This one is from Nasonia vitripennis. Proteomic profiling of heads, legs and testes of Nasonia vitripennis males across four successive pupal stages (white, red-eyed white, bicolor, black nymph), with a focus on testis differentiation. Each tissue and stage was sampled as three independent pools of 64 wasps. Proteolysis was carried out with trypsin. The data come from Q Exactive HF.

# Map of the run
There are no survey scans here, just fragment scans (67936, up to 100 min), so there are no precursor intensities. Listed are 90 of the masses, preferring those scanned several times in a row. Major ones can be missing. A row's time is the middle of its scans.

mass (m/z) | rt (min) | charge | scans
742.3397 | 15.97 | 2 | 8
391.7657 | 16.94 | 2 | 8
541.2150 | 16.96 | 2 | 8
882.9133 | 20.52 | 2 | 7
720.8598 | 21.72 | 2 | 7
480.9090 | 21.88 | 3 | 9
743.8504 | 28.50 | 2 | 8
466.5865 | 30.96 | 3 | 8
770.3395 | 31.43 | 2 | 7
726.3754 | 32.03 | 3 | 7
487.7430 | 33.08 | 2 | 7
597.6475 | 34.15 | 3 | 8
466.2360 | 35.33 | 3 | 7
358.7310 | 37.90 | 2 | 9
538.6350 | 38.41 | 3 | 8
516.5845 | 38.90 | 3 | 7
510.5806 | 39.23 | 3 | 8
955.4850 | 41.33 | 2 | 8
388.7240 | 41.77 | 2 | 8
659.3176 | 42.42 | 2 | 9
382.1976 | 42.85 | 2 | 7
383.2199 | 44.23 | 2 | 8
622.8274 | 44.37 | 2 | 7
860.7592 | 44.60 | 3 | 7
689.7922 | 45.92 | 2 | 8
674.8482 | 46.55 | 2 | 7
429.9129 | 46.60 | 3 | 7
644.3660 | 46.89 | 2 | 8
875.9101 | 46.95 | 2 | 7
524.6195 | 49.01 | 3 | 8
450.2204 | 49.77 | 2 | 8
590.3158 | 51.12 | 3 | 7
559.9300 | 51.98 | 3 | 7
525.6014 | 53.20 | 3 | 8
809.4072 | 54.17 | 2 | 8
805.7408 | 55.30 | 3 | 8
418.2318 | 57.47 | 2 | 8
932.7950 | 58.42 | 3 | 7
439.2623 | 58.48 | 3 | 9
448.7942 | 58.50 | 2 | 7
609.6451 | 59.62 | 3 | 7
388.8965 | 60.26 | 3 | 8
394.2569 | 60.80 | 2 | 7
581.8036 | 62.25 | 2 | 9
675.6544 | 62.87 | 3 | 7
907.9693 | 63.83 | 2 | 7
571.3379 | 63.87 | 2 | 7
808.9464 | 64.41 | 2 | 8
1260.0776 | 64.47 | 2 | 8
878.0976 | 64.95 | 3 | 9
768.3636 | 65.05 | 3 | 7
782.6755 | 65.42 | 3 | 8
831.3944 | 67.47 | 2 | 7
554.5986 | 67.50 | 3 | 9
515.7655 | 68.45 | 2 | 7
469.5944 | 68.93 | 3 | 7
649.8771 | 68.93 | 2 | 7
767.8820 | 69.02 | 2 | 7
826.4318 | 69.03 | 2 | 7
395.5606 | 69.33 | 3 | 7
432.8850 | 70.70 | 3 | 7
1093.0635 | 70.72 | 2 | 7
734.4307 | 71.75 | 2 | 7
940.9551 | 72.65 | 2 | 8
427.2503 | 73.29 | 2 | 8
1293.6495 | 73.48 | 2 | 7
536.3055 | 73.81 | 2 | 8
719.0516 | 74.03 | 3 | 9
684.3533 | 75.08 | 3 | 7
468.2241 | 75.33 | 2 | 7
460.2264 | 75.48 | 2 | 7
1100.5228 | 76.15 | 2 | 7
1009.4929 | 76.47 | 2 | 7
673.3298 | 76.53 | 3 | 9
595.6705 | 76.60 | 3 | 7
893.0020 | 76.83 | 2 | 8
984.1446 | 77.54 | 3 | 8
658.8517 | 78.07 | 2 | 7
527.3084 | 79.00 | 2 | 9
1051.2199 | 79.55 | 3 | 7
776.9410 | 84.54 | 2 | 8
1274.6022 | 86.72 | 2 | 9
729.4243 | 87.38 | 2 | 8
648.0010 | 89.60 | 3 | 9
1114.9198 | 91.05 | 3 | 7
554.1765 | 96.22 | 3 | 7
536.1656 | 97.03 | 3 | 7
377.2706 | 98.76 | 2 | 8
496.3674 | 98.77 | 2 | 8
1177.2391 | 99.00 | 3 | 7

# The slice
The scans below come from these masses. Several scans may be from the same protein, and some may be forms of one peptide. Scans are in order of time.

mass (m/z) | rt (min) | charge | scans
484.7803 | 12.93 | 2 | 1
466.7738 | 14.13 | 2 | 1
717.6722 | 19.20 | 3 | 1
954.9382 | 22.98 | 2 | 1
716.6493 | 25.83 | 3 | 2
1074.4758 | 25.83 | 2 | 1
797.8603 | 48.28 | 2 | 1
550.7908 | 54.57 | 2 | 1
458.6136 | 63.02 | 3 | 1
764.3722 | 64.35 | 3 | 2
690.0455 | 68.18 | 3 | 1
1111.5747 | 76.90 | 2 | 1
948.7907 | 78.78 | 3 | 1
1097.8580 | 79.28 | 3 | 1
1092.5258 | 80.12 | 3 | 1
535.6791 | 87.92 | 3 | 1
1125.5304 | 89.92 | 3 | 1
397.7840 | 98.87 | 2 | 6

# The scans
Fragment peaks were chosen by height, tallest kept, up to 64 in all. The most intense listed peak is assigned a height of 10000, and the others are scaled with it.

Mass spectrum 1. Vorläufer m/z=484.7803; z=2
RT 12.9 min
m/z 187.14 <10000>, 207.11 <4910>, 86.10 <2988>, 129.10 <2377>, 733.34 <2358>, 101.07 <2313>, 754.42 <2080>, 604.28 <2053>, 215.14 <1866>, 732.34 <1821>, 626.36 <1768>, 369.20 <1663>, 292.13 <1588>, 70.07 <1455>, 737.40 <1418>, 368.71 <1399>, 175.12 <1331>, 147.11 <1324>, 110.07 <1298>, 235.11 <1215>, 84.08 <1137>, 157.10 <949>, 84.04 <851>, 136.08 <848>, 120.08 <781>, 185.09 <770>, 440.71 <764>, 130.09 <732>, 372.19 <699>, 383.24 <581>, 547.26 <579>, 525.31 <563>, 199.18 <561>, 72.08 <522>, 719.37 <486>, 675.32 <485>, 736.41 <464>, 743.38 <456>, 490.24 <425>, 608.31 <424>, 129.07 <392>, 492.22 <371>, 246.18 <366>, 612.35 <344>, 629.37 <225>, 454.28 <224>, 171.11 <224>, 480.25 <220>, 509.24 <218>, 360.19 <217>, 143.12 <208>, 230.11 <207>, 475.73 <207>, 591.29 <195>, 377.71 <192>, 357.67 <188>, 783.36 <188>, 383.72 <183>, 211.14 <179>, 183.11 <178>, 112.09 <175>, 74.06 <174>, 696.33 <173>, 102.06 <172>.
Candidates:
* TIQTAAHVK	0.99
From: 6-phosphofructo-2-kinase domain-containing protein (A0A7M7IX84)
Annotation: imm V 72.08, a(1) 74.06, imm Q-17 84.04, imm K-17 84.08, imm L/I 86.10, imm Q 101.07, imm H 110.07, y(1)-18 129.10, y(1)-17 130.09, y(1) 147.11, a(2) 187.14, b(2) 215.14, internal-QT 230.11, y(2) 246.18, y(7)-18^2 368.71, y(7)-17^2 369.20, internal-QTAA 372.19, y(7)^2 377.71, y(3) 383.24, y(4) 454.28, y(5) 525.31, y(6) 626.36, y(7)-18 736.41, y(7)-17 737.40, y(7) 754.42
Likely co-fragmented peptide: SFGAGGGGGGSR, charge 2, m/z 483.72; its peaks: y(1) 175.12, b(2) 235.11, b(3) 292.13, y(6) 490.24, y(7) 547.26, y(8) 604.28, y(9) 675.32, y(10) 732.34

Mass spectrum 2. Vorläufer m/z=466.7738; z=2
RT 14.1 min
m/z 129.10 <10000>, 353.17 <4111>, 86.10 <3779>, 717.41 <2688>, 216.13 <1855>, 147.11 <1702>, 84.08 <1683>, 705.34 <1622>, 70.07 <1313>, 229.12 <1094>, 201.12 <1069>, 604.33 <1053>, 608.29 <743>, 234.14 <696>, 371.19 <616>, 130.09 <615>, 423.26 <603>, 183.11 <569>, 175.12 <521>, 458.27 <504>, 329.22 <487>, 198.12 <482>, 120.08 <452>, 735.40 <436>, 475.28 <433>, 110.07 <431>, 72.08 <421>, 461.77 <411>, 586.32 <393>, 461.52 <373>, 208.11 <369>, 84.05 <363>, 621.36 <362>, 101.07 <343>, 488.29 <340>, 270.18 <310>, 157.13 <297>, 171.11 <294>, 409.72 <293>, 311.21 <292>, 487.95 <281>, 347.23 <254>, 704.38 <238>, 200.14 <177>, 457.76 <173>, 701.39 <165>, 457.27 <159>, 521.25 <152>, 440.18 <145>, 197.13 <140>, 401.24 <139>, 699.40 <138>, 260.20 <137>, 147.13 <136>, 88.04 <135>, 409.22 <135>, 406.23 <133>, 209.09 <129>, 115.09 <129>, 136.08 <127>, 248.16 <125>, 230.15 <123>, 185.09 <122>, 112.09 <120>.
Candidates:
* SKLEQISK	0.99
From: Eukaryotic translation initiation factor 2A (A0A7M6UUZ8)
Annotation: imm E-18 84.05, imm K-17 84.08, imm L/I 86.10, imm Q 101.07, y(1)-18 129.10, y(1)-17 130.09, y(1) 147.11, b(2)-18 198.12, b(2) 216.13, y(2) 234.14, b(3)-18 311.21, b(3) 329.22, y(3) 347.23, internal-LEQ 371.19, y(7)^2 423.26, prec-18^2 457.76, b(4) 458.27, y(4) 475.28, b(5) 586.32, y(5) 604.33, b(6) 699.40, y(6) 717.41
Likely co-fragmented peptide: LDPSDSATK, charge 2, m/z 467.23; its peaks: b(2) 229.12, y(2) 248.16, y(4) 406.23, y(5) 521.25, y(6) 608.29, y(7) 705.34

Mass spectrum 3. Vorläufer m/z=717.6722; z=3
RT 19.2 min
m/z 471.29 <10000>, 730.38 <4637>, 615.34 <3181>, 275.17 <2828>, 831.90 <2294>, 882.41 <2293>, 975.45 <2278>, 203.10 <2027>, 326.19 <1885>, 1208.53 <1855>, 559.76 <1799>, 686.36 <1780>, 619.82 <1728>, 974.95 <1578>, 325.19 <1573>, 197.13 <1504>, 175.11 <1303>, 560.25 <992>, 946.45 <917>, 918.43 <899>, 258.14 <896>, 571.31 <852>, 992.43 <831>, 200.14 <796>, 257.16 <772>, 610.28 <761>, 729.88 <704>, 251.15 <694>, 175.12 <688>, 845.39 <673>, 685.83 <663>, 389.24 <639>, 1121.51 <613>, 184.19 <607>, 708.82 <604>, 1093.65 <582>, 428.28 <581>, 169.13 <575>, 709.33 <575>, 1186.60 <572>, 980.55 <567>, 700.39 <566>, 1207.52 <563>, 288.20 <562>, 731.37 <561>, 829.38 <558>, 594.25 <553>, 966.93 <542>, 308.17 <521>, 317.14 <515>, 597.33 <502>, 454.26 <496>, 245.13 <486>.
Candidates:
* TTNATSSAKDDLTDDPEKNK	0.99
From: Eukaryotic translation initiation factor 2A (A0A7M6UUZ8)
Annotation: a(2) 175.11, b(2) 203.10, y(5)^2 308.17, b(3) 317.14, y(3) 389.24, y(5)-18 597.33, y(5) 615.34, y(12)^2 709.33, y(6) 730.38, y(15)^2 831.90, y(7) 845.39, y(16)^2 882.41, y(8) 946.45, y(18)^2 974.95, y(18)^2 iso1 975.45

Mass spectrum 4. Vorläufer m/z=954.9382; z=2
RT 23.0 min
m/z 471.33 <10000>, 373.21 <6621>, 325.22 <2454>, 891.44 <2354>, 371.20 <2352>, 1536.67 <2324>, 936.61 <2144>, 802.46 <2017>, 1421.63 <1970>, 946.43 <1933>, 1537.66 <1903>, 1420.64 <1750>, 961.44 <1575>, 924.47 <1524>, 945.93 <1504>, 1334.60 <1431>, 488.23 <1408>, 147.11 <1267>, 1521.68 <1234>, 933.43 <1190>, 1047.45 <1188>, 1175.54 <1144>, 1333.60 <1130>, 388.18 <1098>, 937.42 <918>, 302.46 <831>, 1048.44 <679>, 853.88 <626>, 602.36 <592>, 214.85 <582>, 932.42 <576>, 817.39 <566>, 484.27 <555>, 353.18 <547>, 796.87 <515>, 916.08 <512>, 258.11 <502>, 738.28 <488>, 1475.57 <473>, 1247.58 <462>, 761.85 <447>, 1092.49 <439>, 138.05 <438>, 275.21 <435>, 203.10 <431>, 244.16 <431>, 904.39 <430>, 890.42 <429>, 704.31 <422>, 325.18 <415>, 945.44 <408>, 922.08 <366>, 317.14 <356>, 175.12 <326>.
Compared with scan 3, this peptide measures about 242.13 Da lighter. The peaks in common include that scan's b(2) and b(3). Moved by the same mass, divided by the ion's charge: that scan's y(3) to 147.11 (y(1) here), y(5) to 373.21 (y(3) here), y(8) to 704.31 (y(6) here), y(18)^2 to 853.88 (y(16)^2 here).
Candidates:
* TTNATSSAKDDLTDDPEK	0.99
From: Eukaryotic translation initiation factor 2A (A0A7M6UUZ8)
Annotation: y(1) 147.11, b(2) 203.10, b(3) 317.14, y(3) 373.21, b(4) 388.18, y(4) 488.23, y(6) 704.31, y(15)^2 796.87, y(7) 817.39, y(16)^2 853.88, y(8) 932.42, prec-18^2 945.93, prec-17^2 946.43, y(9) 1047.45, b(11) 1092.49, y(10) 1175.54, y(12) 1333.60, y(12) iso1 1334.60, y(13) 1420.64, b(14) 1421.63, y(14) 1521.68, b(15) 1536.67

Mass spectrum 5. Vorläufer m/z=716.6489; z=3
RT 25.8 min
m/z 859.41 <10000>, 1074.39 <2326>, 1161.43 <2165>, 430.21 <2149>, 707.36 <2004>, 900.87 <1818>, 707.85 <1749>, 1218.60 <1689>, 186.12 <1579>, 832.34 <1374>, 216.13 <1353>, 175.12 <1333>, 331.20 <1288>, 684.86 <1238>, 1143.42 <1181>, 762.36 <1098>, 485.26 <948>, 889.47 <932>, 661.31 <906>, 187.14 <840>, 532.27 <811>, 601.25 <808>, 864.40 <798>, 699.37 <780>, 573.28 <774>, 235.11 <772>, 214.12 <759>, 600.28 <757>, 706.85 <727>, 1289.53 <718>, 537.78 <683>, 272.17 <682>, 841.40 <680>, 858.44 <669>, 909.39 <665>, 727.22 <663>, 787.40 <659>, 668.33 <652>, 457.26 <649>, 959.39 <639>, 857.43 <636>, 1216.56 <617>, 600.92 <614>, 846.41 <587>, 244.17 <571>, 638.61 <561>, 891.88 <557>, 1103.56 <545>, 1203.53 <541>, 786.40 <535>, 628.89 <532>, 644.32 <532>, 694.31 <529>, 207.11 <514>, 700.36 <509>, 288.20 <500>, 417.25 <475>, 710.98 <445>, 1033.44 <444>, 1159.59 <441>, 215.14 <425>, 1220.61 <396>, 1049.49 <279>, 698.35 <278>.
Candidates:
* FSLHDDEDDSKPTESNPSK	0.99
From: Eukaryotic translation initiation factor 2A (A0A7M6UUZ8)
Annotation: a(2) 207.11, y(4)-18^2 214.12, y(2)-18 216.13, b(2) 235.11, y(3) 331.20, y(8)^2 430.21, a(4) 457.26, b(4) 485.26, y(5) 532.27, y(10)^2 537.78, b(5) 600.28, y(16)^3 600.92, y(16)^3 iso1 601.25, y(17)^3 638.61, y(6) 661.31, prec-17^3 710.98, y(7) 762.36, y(15)^2 832.34, y(8)-18 841.40, y(8) 859.41, y(16)-18^2 891.88, y(16)^2 900.87, b(16)^2 909.39, b(8) 959.39, b(9) 1074.39, b(10)-18 1143.42, b(10) 1161.43, b(11) 1289.53
Likely co-fragmented peptide: TLDNEAAAAPAEEK, charge 2, m/z 715.34; its peaks: b(2) 215.14, y(5) 573.28, y(6) 644.32, y(8) 786.40, y(9) 857.43

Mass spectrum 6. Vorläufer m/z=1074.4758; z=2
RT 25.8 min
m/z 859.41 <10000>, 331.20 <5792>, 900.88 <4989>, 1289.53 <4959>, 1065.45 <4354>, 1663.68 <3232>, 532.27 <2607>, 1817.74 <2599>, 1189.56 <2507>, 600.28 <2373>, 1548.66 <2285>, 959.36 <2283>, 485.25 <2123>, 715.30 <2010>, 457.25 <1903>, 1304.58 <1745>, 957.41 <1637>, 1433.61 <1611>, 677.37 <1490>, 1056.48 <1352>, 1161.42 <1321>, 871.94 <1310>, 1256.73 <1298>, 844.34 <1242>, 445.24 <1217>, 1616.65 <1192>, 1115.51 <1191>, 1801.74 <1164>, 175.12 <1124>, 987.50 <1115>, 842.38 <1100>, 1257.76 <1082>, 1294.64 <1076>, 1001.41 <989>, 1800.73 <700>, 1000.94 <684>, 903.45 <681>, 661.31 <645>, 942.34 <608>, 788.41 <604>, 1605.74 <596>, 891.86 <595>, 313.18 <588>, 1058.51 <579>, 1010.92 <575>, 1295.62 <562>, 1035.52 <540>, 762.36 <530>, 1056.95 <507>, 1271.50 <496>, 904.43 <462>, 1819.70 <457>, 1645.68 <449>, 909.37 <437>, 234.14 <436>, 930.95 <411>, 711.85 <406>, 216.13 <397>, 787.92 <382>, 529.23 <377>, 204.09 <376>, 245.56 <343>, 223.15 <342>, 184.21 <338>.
Same neutral mass as scan 5, in a different charge state and at about the same time. Recurring here: that scan's b(10), b(11), y(3), y(5), y(6), y(7), y(8) and y(16)^2.
Candidates:
* FSLHDDEDDSKPTESNPSK	0.99
From: Eukaryotic translation initiation factor 2A (A0A7M6UUZ8)
Annotation: y(2)-18 216.13, y(2) 234.14, y(3)-18 313.18, y(3) 331.20, y(4) 445.24, a(4) 457.25, b(4) 485.25, y(5) 532.27, b(5) 600.28, y(6) 661.31, b(6) 715.30, y(7) 762.36, y(8)-17 842.38, b(7) 844.34, y(8) 859.41, y(16)-18^2 891.86, y(16)^2 900.88, b(16)^2 909.37, y(17)^2 957.41, b(8) 959.36, y(9) 987.50, y(18)^2 1000.94, b(18)^2 1001.41, prec-18^2 1065.45, b(10) 1161.42, y(11) 1189.56, b(11)-18 1271.50, b(11) 1289.53, y(12) 1304.58, y(13) 1433.61, y(14) 1548.66, b(14) 1616.65, y(15)-18 1645.68, y(15) 1663.68, y(16) 1800.73, y(16) iso1 1801.74, b(16) 1817.74

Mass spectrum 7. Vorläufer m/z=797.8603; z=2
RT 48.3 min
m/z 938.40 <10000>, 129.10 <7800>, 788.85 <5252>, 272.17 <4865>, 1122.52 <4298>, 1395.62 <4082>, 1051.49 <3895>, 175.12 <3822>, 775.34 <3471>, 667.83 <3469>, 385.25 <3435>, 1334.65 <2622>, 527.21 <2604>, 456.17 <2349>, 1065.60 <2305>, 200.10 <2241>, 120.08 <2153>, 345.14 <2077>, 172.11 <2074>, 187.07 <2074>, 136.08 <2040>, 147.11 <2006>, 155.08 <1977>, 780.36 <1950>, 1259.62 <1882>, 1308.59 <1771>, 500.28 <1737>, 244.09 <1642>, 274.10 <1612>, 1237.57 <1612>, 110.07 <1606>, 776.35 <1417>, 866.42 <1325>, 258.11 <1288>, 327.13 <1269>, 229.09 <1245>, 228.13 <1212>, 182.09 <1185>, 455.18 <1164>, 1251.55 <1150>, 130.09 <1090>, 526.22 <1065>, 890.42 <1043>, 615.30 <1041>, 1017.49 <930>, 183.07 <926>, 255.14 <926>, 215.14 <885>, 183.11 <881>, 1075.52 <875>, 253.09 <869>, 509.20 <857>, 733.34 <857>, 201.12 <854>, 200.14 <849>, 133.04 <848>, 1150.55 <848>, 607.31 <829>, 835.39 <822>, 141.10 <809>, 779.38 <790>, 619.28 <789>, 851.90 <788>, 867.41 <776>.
Candidates:
* QASGEAIYC(cam)DDIPR	0.99
From: xanthine dehydrogenase (A0A7M7QEJ7)
Annotation: imm C(cam) 133.04, imm Y 136.08, a(2) 172.11, y(1) 175.12, b(2)-18 182.09, b(2)-17 183.07, internal-GE 187.07, b(2) 200.10, y(2)-17 255.14, internal-GEA 258.11, y(2) 272.17, internal-SGE 274.10, b(4)-17 327.13, internal-ASGE 345.14, y(3) 385.25, b(5)-18 455.18, b(5)-17 456.17, y(4) 500.28, b(6)-18 526.22, b(6)-17 527.21, y(5) 615.30, y(6) 775.34, prec-18^2 788.85, y(7) 938.40, y(8) 1051.49, y(9) 1122.52, y(10) 1251.55, y(11) 1308.59, y(12) 1395.62

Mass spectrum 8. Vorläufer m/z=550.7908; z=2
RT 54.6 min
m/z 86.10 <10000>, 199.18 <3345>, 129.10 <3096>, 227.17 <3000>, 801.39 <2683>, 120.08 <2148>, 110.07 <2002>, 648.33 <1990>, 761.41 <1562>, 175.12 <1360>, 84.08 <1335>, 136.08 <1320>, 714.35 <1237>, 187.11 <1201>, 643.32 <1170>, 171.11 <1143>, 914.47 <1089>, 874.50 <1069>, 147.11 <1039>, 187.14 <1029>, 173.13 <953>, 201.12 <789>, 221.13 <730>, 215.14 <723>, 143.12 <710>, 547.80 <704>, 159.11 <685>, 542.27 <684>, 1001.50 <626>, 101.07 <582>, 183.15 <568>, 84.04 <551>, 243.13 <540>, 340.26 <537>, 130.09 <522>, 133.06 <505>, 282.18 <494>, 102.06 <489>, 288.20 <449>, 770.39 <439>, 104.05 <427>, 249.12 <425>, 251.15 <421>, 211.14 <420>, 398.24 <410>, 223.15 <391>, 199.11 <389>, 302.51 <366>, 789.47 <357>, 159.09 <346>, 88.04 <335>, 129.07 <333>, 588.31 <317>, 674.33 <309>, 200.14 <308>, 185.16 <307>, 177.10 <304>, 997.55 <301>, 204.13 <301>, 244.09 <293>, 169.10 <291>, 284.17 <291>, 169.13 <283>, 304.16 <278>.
Candidates:
* VSLSATGFYR	0.99
From: xanthine dehydrogenase (A0A7M7QEJ7)
Annotation: imm L/I 86.10, imm F 120.08, imm Y 136.08, a(2) 159.11, b(2)-18 169.10, y(1) 175.12, b(2) 187.11, b(3)-18 282.18, y(4) 542.27, y(5) 643.32, y(6) 714.35, y(7) 801.39, y(8) 914.47, y(9) 1001.50

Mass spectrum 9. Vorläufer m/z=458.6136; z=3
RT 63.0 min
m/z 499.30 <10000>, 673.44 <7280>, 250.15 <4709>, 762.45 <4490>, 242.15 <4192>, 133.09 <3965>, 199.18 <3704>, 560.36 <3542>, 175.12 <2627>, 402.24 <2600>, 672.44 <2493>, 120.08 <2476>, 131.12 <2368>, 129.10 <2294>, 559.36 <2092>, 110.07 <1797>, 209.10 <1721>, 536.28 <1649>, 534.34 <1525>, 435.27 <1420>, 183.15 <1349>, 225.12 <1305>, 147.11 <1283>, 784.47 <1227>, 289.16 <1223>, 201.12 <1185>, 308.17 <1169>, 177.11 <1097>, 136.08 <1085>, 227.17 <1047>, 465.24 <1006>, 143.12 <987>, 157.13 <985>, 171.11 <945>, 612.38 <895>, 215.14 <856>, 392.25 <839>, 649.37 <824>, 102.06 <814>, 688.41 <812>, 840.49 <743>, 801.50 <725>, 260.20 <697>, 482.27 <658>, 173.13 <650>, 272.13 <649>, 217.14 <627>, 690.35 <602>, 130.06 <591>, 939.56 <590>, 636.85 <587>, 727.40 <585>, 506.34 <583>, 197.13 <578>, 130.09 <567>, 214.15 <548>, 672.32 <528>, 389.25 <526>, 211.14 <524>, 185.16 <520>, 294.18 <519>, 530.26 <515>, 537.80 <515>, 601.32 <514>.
Candidates:
* LIAHVLDIPINR	0.99
From: xanthine dehydrogenase (A0A7M7QEJ7)
Annotation: imm H 110.07, y(1) 175.12, a(2) 199.18, b(2) 227.17, y(4)^2 250.15, y(2)-17 272.13, y(2) 289.16, internal-AHV 308.17, y(3) 402.24, b(4) 435.27, internal-HVLD 465.24, y(4)-17 482.27, y(4) 499.30, a(5) 506.34, b(5) 534.34, y(5) 612.38, y(6) 727.40, b(7) 762.45, y(7) 840.49, y(8) 939.56

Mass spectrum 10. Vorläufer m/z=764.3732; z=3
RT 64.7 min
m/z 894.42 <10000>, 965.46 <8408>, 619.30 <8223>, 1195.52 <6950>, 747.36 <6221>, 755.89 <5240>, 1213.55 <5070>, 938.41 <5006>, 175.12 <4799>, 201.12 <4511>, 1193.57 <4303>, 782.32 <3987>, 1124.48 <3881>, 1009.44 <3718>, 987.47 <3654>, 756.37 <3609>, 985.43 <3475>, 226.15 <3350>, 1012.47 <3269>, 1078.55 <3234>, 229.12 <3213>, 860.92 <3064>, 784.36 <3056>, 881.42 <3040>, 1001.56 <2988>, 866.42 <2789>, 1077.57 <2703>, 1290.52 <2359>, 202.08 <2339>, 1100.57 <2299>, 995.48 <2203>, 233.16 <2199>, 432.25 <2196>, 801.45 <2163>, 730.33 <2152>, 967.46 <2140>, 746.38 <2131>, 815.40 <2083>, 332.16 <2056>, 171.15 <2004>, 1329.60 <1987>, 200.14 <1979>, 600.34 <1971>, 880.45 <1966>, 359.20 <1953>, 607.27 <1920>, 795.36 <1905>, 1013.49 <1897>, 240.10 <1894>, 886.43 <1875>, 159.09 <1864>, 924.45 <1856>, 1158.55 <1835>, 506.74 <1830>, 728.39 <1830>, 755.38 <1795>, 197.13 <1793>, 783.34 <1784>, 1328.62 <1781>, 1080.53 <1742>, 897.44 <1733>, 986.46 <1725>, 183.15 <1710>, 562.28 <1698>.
Candidates:
* SNPKPTMNDIDIAFQGNLC(cam)R	0.90
From: xanthine dehydrogenase (A0A7M7QEJ7)
Annotation: y(1) 175.12, b(2) 202.08, y(4) 562.28, b(11)^2 607.27, y(5) 619.30, y(6)-17 730.33, y(6) 747.36, b(7) 756.37, y(7) 894.42, y(8) 965.46, b(9) 985.43, y(9) 1078.55, y(10) 1193.57, b(11)-18 1195.52, b(11) 1213.55

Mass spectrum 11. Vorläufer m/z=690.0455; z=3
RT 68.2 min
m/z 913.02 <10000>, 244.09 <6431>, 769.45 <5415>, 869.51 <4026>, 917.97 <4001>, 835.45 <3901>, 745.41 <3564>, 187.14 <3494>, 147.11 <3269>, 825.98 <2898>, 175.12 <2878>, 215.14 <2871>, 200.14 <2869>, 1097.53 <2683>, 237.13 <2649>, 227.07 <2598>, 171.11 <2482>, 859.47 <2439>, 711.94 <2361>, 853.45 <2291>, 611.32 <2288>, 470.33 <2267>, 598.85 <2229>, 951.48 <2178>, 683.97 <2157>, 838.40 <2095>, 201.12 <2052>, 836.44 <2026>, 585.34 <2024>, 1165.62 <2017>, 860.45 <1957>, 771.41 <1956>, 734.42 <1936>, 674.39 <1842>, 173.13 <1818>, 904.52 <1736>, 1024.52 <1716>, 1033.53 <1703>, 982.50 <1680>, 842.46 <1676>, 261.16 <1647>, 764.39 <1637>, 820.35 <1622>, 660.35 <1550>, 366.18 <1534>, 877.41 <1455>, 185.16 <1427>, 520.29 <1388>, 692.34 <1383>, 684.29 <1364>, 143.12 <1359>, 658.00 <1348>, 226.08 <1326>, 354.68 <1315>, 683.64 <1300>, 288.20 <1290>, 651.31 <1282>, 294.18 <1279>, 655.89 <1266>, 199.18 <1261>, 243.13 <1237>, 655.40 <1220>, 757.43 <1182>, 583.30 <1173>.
Candidates:
* DQSSIDLIGRPLIHASAFK	0.99
From: xanthine dehydrogenase (A0A7M7QEJ7)
Annotation: y(1) 147.11, b(2)-18 226.08, b(2)-17 227.07, b(2) 244.09, y(2) 294.18, b(11)-17^2 583.30, y(11)^2 598.85, y(12)^2 655.40, y(6) 660.35, y(13)^2 711.94, y(14)^2 769.45, y(15)^2 825.98, y(16)^2 869.51, y(17)-17^2 904.52, y(17)^2 913.02

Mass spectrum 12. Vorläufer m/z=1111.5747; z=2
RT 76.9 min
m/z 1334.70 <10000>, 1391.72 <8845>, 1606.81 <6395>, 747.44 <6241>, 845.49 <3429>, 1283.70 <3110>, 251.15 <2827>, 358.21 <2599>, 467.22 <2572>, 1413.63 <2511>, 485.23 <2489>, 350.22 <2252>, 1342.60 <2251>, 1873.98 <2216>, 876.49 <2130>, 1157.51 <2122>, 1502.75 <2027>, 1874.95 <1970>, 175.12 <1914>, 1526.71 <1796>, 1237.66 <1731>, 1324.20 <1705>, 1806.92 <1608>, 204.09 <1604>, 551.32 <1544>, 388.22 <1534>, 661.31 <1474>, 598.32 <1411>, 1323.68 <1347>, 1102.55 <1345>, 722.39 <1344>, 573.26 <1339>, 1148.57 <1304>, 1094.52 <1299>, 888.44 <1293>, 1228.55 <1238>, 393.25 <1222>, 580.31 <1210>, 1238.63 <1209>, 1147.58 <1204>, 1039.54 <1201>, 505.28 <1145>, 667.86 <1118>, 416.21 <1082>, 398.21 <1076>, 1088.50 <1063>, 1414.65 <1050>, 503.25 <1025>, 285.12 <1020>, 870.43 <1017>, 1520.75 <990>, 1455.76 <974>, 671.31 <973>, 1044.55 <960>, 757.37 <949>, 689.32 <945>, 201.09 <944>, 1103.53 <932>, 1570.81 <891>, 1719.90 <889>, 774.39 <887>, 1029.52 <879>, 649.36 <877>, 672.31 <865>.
Candidates:
* GSTGISISQGPPTYEPVSAFVK	0.99
From: Eukaryotic translation initiation factor 2A (A0A7M6UUZ8)
Annotation: b(4)-18 285.12, a(5) 388.22, y(3) 393.25, b(5) 416.21, b(6)-18 485.23, b(6) 503.25, y(5) 551.32, b(7)-18 598.32, y(12)^2 667.86, y(7) 747.44, b(10)-18 870.43, y(8) 876.49, b(10) 888.44, y(9) 1039.54, y(11) 1237.66, y(12) 1334.70, y(13) 1391.72, y(14)-17 1502.75, y(15) 1606.81, y(16) 1719.90, y(17) 1806.92

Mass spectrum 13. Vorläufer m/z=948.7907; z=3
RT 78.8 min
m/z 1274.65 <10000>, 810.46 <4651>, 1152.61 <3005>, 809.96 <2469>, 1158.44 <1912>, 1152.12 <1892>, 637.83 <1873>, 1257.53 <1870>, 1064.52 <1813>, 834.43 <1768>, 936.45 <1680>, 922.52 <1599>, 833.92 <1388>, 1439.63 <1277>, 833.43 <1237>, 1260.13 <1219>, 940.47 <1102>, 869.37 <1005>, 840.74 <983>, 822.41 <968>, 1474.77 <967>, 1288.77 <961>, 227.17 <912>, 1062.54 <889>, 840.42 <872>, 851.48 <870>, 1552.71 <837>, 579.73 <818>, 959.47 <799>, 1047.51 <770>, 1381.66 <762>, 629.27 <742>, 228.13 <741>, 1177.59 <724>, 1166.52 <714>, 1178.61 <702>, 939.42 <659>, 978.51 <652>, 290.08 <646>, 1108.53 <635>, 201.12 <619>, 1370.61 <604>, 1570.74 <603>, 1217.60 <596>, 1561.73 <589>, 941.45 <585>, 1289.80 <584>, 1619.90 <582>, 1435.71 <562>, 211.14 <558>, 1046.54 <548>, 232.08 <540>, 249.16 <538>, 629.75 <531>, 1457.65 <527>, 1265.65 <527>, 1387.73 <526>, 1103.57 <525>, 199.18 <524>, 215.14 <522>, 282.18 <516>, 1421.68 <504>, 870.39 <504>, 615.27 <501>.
Candidates:
* ENHPYEVC(cam)EVISLPIQNGNEAYLR	0.90
From: Protein CutA homolog (A0A7M7G988)
Annotation: b(9)^2 579.73, b(10)^2 629.27, y(11)^2 637.83, y(7) 822.41, b(7) 869.37, y(8) 936.45, y(9) 1064.52, b(9) 1158.44, y(10) 1177.59, b(10) 1257.53, y(11) 1274.65, b(11) 1370.61, y(12) 1387.73, b(12)-18 1439.63, b(12) 1457.65, y(13) 1474.77, b(13)-18 1552.71, b(13) 1570.74

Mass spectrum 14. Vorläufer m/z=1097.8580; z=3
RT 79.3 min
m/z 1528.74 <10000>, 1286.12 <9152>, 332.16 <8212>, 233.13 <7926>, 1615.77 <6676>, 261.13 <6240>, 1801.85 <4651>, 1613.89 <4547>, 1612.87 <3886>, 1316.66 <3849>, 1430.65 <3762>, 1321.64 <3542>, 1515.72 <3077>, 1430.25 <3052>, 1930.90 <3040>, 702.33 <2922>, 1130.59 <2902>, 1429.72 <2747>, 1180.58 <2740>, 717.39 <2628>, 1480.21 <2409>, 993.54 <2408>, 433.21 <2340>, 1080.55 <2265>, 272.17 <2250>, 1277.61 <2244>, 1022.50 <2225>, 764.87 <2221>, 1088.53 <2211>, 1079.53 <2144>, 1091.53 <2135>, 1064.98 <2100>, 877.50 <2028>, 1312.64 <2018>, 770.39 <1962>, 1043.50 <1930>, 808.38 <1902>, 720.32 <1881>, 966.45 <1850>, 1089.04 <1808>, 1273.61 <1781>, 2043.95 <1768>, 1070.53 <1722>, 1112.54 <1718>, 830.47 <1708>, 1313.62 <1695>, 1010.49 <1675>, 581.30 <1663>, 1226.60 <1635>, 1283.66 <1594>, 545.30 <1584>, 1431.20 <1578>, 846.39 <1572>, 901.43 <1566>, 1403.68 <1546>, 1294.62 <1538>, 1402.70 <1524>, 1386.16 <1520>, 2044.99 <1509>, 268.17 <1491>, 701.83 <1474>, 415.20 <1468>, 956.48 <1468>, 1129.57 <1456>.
Candidates:
* M(ox)IATSEAPDTTLLEWSPDGEHYITATTAPR at M+1	0.99
From: Eukaryotic translation initiation factor 2A (A0A7M6UUZ8)
Annotation: a(2) 233.13, b(2) 261.13, b(3)-64 268.17, y(2) 272.17, b(3) 332.16, b(4)-18 415.20, b(4) 433.21, y(5) 545.30, y(7) 717.39, b(7) 720.32, y(14)^2 764.87, y(15)^2 808.38, y(8) 830.47, y(16)^2 901.43, y(9) 993.54, y(18)^2 1022.50, y(19)-17^2 1070.53, prec-18^3 1091.53, y(20)^2 1129.57, y(10) 1130.59, y(23)-17^2 1277.61, y(23)^2 1286.12, y(24)-18^2 1312.64, y(12) 1316.66, y(24)^2 1321.64, y(25)^2 1386.16, y(27)^2 1480.21, y(28)^2 1515.72, y(14) 1528.74, y(15) 1615.77, y(16) 1801.85, y(17) 1930.90, y(18) 2043.95

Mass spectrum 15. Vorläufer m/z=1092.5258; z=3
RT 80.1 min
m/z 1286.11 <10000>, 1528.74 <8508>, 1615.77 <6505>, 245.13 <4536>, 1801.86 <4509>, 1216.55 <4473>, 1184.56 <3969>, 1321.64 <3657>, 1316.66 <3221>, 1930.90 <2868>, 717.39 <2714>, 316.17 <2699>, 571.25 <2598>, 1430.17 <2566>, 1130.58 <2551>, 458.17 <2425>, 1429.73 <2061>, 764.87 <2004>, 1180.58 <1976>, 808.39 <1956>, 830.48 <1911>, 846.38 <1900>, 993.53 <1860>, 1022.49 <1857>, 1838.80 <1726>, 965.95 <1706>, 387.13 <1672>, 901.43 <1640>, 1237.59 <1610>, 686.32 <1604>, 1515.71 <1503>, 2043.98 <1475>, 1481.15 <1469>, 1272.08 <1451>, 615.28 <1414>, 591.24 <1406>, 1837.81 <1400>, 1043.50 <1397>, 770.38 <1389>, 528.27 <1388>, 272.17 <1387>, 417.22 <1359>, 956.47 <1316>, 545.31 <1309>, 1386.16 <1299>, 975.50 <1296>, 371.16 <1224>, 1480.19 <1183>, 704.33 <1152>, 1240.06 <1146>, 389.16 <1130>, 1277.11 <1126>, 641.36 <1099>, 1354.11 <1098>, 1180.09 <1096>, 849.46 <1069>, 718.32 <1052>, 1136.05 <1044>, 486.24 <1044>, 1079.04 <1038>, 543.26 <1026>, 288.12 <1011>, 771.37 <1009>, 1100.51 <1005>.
Candidates:
* MIATSEAPDTTLLEWSPDGEHYITATTAPR at M+1	0.99
From: Eukaryotic translation initiation factor 2A (A0A7M6UUZ8)
Annotation: b(2) 245.13, y(2) 272.17, internal-SEA 288.12, b(3) 316.17, internal-ATSE 389.16, b(4) 417.22, b(5)-18 486.24, internal-PDTTL 528.27, internal-EHYI 543.26, y(5) 545.31, b(6)-18 615.28, b(7)-18 686.32, b(7) 704.33, y(7) 717.39, y(14)^2 764.87, y(15)^2 808.39, y(8) 830.48, y(16)^2 901.43, y(17)^2 965.95, y(9) 993.53, y(18)^2 1022.49, y(19)^2 1079.04, y(10) 1130.58, y(21)^2 1180.09, y(22)^2 1237.59, y(23)-18^2 1277.11, y(23)^2 1286.11, y(12) 1316.66, y(24)^2 1321.64, y(25)^2 1386.16, y(27)^2 1480.19, y(28)^2 1515.71, y(14) 1528.74, y(15) 1615.77, y(16) 1801.86, y(17) 1930.90, y(18) 2043.98

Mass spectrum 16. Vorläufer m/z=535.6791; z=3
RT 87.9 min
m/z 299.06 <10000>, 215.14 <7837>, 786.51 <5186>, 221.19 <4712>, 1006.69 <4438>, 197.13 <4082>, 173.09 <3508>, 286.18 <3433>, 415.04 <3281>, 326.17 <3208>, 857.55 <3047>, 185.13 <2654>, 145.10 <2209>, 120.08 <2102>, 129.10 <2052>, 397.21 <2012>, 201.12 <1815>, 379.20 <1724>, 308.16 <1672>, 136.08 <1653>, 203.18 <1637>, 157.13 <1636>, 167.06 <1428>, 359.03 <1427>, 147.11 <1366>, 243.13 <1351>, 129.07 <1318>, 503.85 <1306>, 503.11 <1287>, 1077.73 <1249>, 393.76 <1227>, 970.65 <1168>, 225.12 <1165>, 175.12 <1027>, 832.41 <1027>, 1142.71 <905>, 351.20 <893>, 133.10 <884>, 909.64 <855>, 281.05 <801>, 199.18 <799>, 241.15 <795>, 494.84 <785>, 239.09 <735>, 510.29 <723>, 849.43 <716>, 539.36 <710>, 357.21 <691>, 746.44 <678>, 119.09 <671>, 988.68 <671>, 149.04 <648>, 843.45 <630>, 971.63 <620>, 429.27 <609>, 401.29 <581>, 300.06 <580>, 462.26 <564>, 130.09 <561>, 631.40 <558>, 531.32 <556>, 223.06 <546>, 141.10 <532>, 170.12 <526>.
Candidates: none found

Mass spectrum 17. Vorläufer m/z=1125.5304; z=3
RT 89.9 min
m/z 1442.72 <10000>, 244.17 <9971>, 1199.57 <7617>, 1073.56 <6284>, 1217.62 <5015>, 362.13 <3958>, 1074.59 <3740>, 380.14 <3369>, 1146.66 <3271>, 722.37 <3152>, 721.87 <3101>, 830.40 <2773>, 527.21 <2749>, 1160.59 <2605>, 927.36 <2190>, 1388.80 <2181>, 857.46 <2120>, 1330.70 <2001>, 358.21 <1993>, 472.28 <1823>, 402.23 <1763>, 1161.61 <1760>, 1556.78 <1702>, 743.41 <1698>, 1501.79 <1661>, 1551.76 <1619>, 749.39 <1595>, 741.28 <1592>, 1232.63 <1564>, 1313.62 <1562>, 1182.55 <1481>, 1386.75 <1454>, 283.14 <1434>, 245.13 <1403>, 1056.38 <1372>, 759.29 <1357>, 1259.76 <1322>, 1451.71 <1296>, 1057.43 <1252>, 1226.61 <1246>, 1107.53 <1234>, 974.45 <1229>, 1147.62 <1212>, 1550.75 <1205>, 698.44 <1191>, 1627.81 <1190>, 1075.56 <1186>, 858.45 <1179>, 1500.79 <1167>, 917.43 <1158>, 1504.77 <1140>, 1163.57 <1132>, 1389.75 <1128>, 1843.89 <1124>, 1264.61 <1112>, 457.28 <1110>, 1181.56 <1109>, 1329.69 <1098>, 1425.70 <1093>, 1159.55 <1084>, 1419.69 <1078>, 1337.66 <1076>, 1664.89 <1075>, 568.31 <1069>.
Candidates:
* DTYFMTWEPFIVSQ(deam)ANPQGSPNLNLYDPK at M+1	0.50
* DTYFMTWEPFIVSQANPQGSPNLNLYDPK at M+2	0.25
* DTYFMTWEPFIVSQAN(deam)PQGSPNLNLYDPK at M+1	0.10
The 1 Da shift has two readings: isotope or deamidation.
From: Eukaryotic translation initiation factor 2A (A0A7M6UUZ8)
Annotation for the first candidate: y(2) 244.17, internal-PF 245.13, internal-ANP 283.14, internal-PFI 358.21, b(3)-18 362.13, b(3) 380.14, b(4) 527.21, y(13)^2 721.87, y(13)^2 iso1 722.37, b(6)-18 741.28, y(6) 749.39, b(6) 759.29, b(7)-18 927.36, y(9) 1073.56, y(10) 1160.59, y(11) 1217.62, y(13)-17 1425.70, y(13) 1442.72, y(14) 1556.78, y(15) 1627.81, y(17) 1843.89

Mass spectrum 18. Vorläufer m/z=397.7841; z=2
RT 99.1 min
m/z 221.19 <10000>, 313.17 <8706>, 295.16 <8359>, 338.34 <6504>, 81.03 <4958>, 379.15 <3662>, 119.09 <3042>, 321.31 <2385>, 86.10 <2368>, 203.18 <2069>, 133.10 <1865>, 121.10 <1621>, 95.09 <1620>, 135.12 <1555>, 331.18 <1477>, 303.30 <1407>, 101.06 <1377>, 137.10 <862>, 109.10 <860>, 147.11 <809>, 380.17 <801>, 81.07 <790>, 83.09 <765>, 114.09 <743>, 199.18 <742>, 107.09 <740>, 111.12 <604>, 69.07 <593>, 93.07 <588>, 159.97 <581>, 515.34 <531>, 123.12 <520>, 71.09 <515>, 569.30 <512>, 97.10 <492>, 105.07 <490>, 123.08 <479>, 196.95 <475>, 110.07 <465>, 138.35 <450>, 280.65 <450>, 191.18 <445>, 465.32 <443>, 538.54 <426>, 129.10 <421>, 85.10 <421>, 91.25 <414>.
Candidates: none found

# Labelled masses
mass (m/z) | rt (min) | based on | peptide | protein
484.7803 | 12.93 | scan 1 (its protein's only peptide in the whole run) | TIQTAAHVK | 6-phosphofructo-2-kinase domain-containing protein (A0A7M7IX84) (rests on one peptide)
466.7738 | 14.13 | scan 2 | SKLEQISK | Eukaryotic translation initiation factor 2A (A0A7M6UUZ8)
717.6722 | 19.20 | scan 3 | TTNATSSAKDDLTDDPEKNK | Eukaryotic translation initiation factor 2A (A0A7M6UUZ8)
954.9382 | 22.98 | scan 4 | TTNATSSAKDDLTDDPEK | Eukaryotic translation initiation factor 2A (A0A7M6UUZ8)
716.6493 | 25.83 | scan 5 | FSLHDDEDDSKPTESNPSK | Eukaryotic translation initiation factor 2A (A0A7M6UUZ8)
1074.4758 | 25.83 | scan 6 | FSLHDDEDDSKPTESNPSK | Eukaryotic translation initiation factor 2A (A0A7M6UUZ8)
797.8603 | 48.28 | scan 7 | QASGEAIYC(cam)DDIPR | xanthine dehydrogenase (A0A7M7QEJ7)
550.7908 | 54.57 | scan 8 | VSLSATGFYR | xanthine dehydrogenase (A0A7M7QEJ7)
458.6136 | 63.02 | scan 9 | LIAHVLDIPINR | xanthine dehydrogenase (A0A7M7QEJ7)
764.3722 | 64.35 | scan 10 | SNPKPTMNDIDIAFQGNLC(cam)R | xanthine dehydrogenase (A0A7M7QEJ7)
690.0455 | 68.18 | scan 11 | DQSSIDLIGRPLIHASAFK | xanthine dehydrogenase (A0A7M7QEJ7)
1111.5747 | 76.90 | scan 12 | GSTGISISQGPPTYEPVSAFVK | Eukaryotic translation initiation factor 2A (A0A7M6UUZ8)
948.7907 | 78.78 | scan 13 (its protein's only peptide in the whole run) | ENHPYEVC(cam)EVISLPIQNGNEAYLR | Protein CutA homolog (A0A7M7G988) (rests on one peptide)
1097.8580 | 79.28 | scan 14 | M(ox)IATSEAPDTTLLEWSPDGEHYITATTAPR at M+1 | Eukaryotic translation initiation factor 2A (A0A7M6UUZ8)
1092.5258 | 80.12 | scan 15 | MIATSEAPDTTLLEWSPDGEHYITATTAPR at M+1 | Eukaryotic translation initiation factor 2A (A0A7M6UUZ8)
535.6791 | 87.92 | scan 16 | unlabelled | -
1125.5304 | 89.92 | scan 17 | DTYFMTWEPFIVSQ(deam)ANPQGSPNLNLYDPK at M+1 (uncertain) | Eukaryotic translation initiation factor 2A (A0A7M6UUZ8)
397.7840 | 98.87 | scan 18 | unlabelled | -

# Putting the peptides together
- Scans 2, 3, 4, 5, 6, 12, 14, 15 and 17: 7 peptides of Eukaryotic translation initiation factor 2A (A0A7M6UUZ8). These scans cover residues 12-33, 87-115, 350-379, 457-475, 517-536 and 543-550 of its 584 residues.
- Scans 7, 8, 9, 10 and 11: 5 peptides of xanthine dehydrogenase (A0A7M7QEJ7). These scans cover residues 149-168, 591-623, 803-814 and 1153-1162 of its 1355 residues.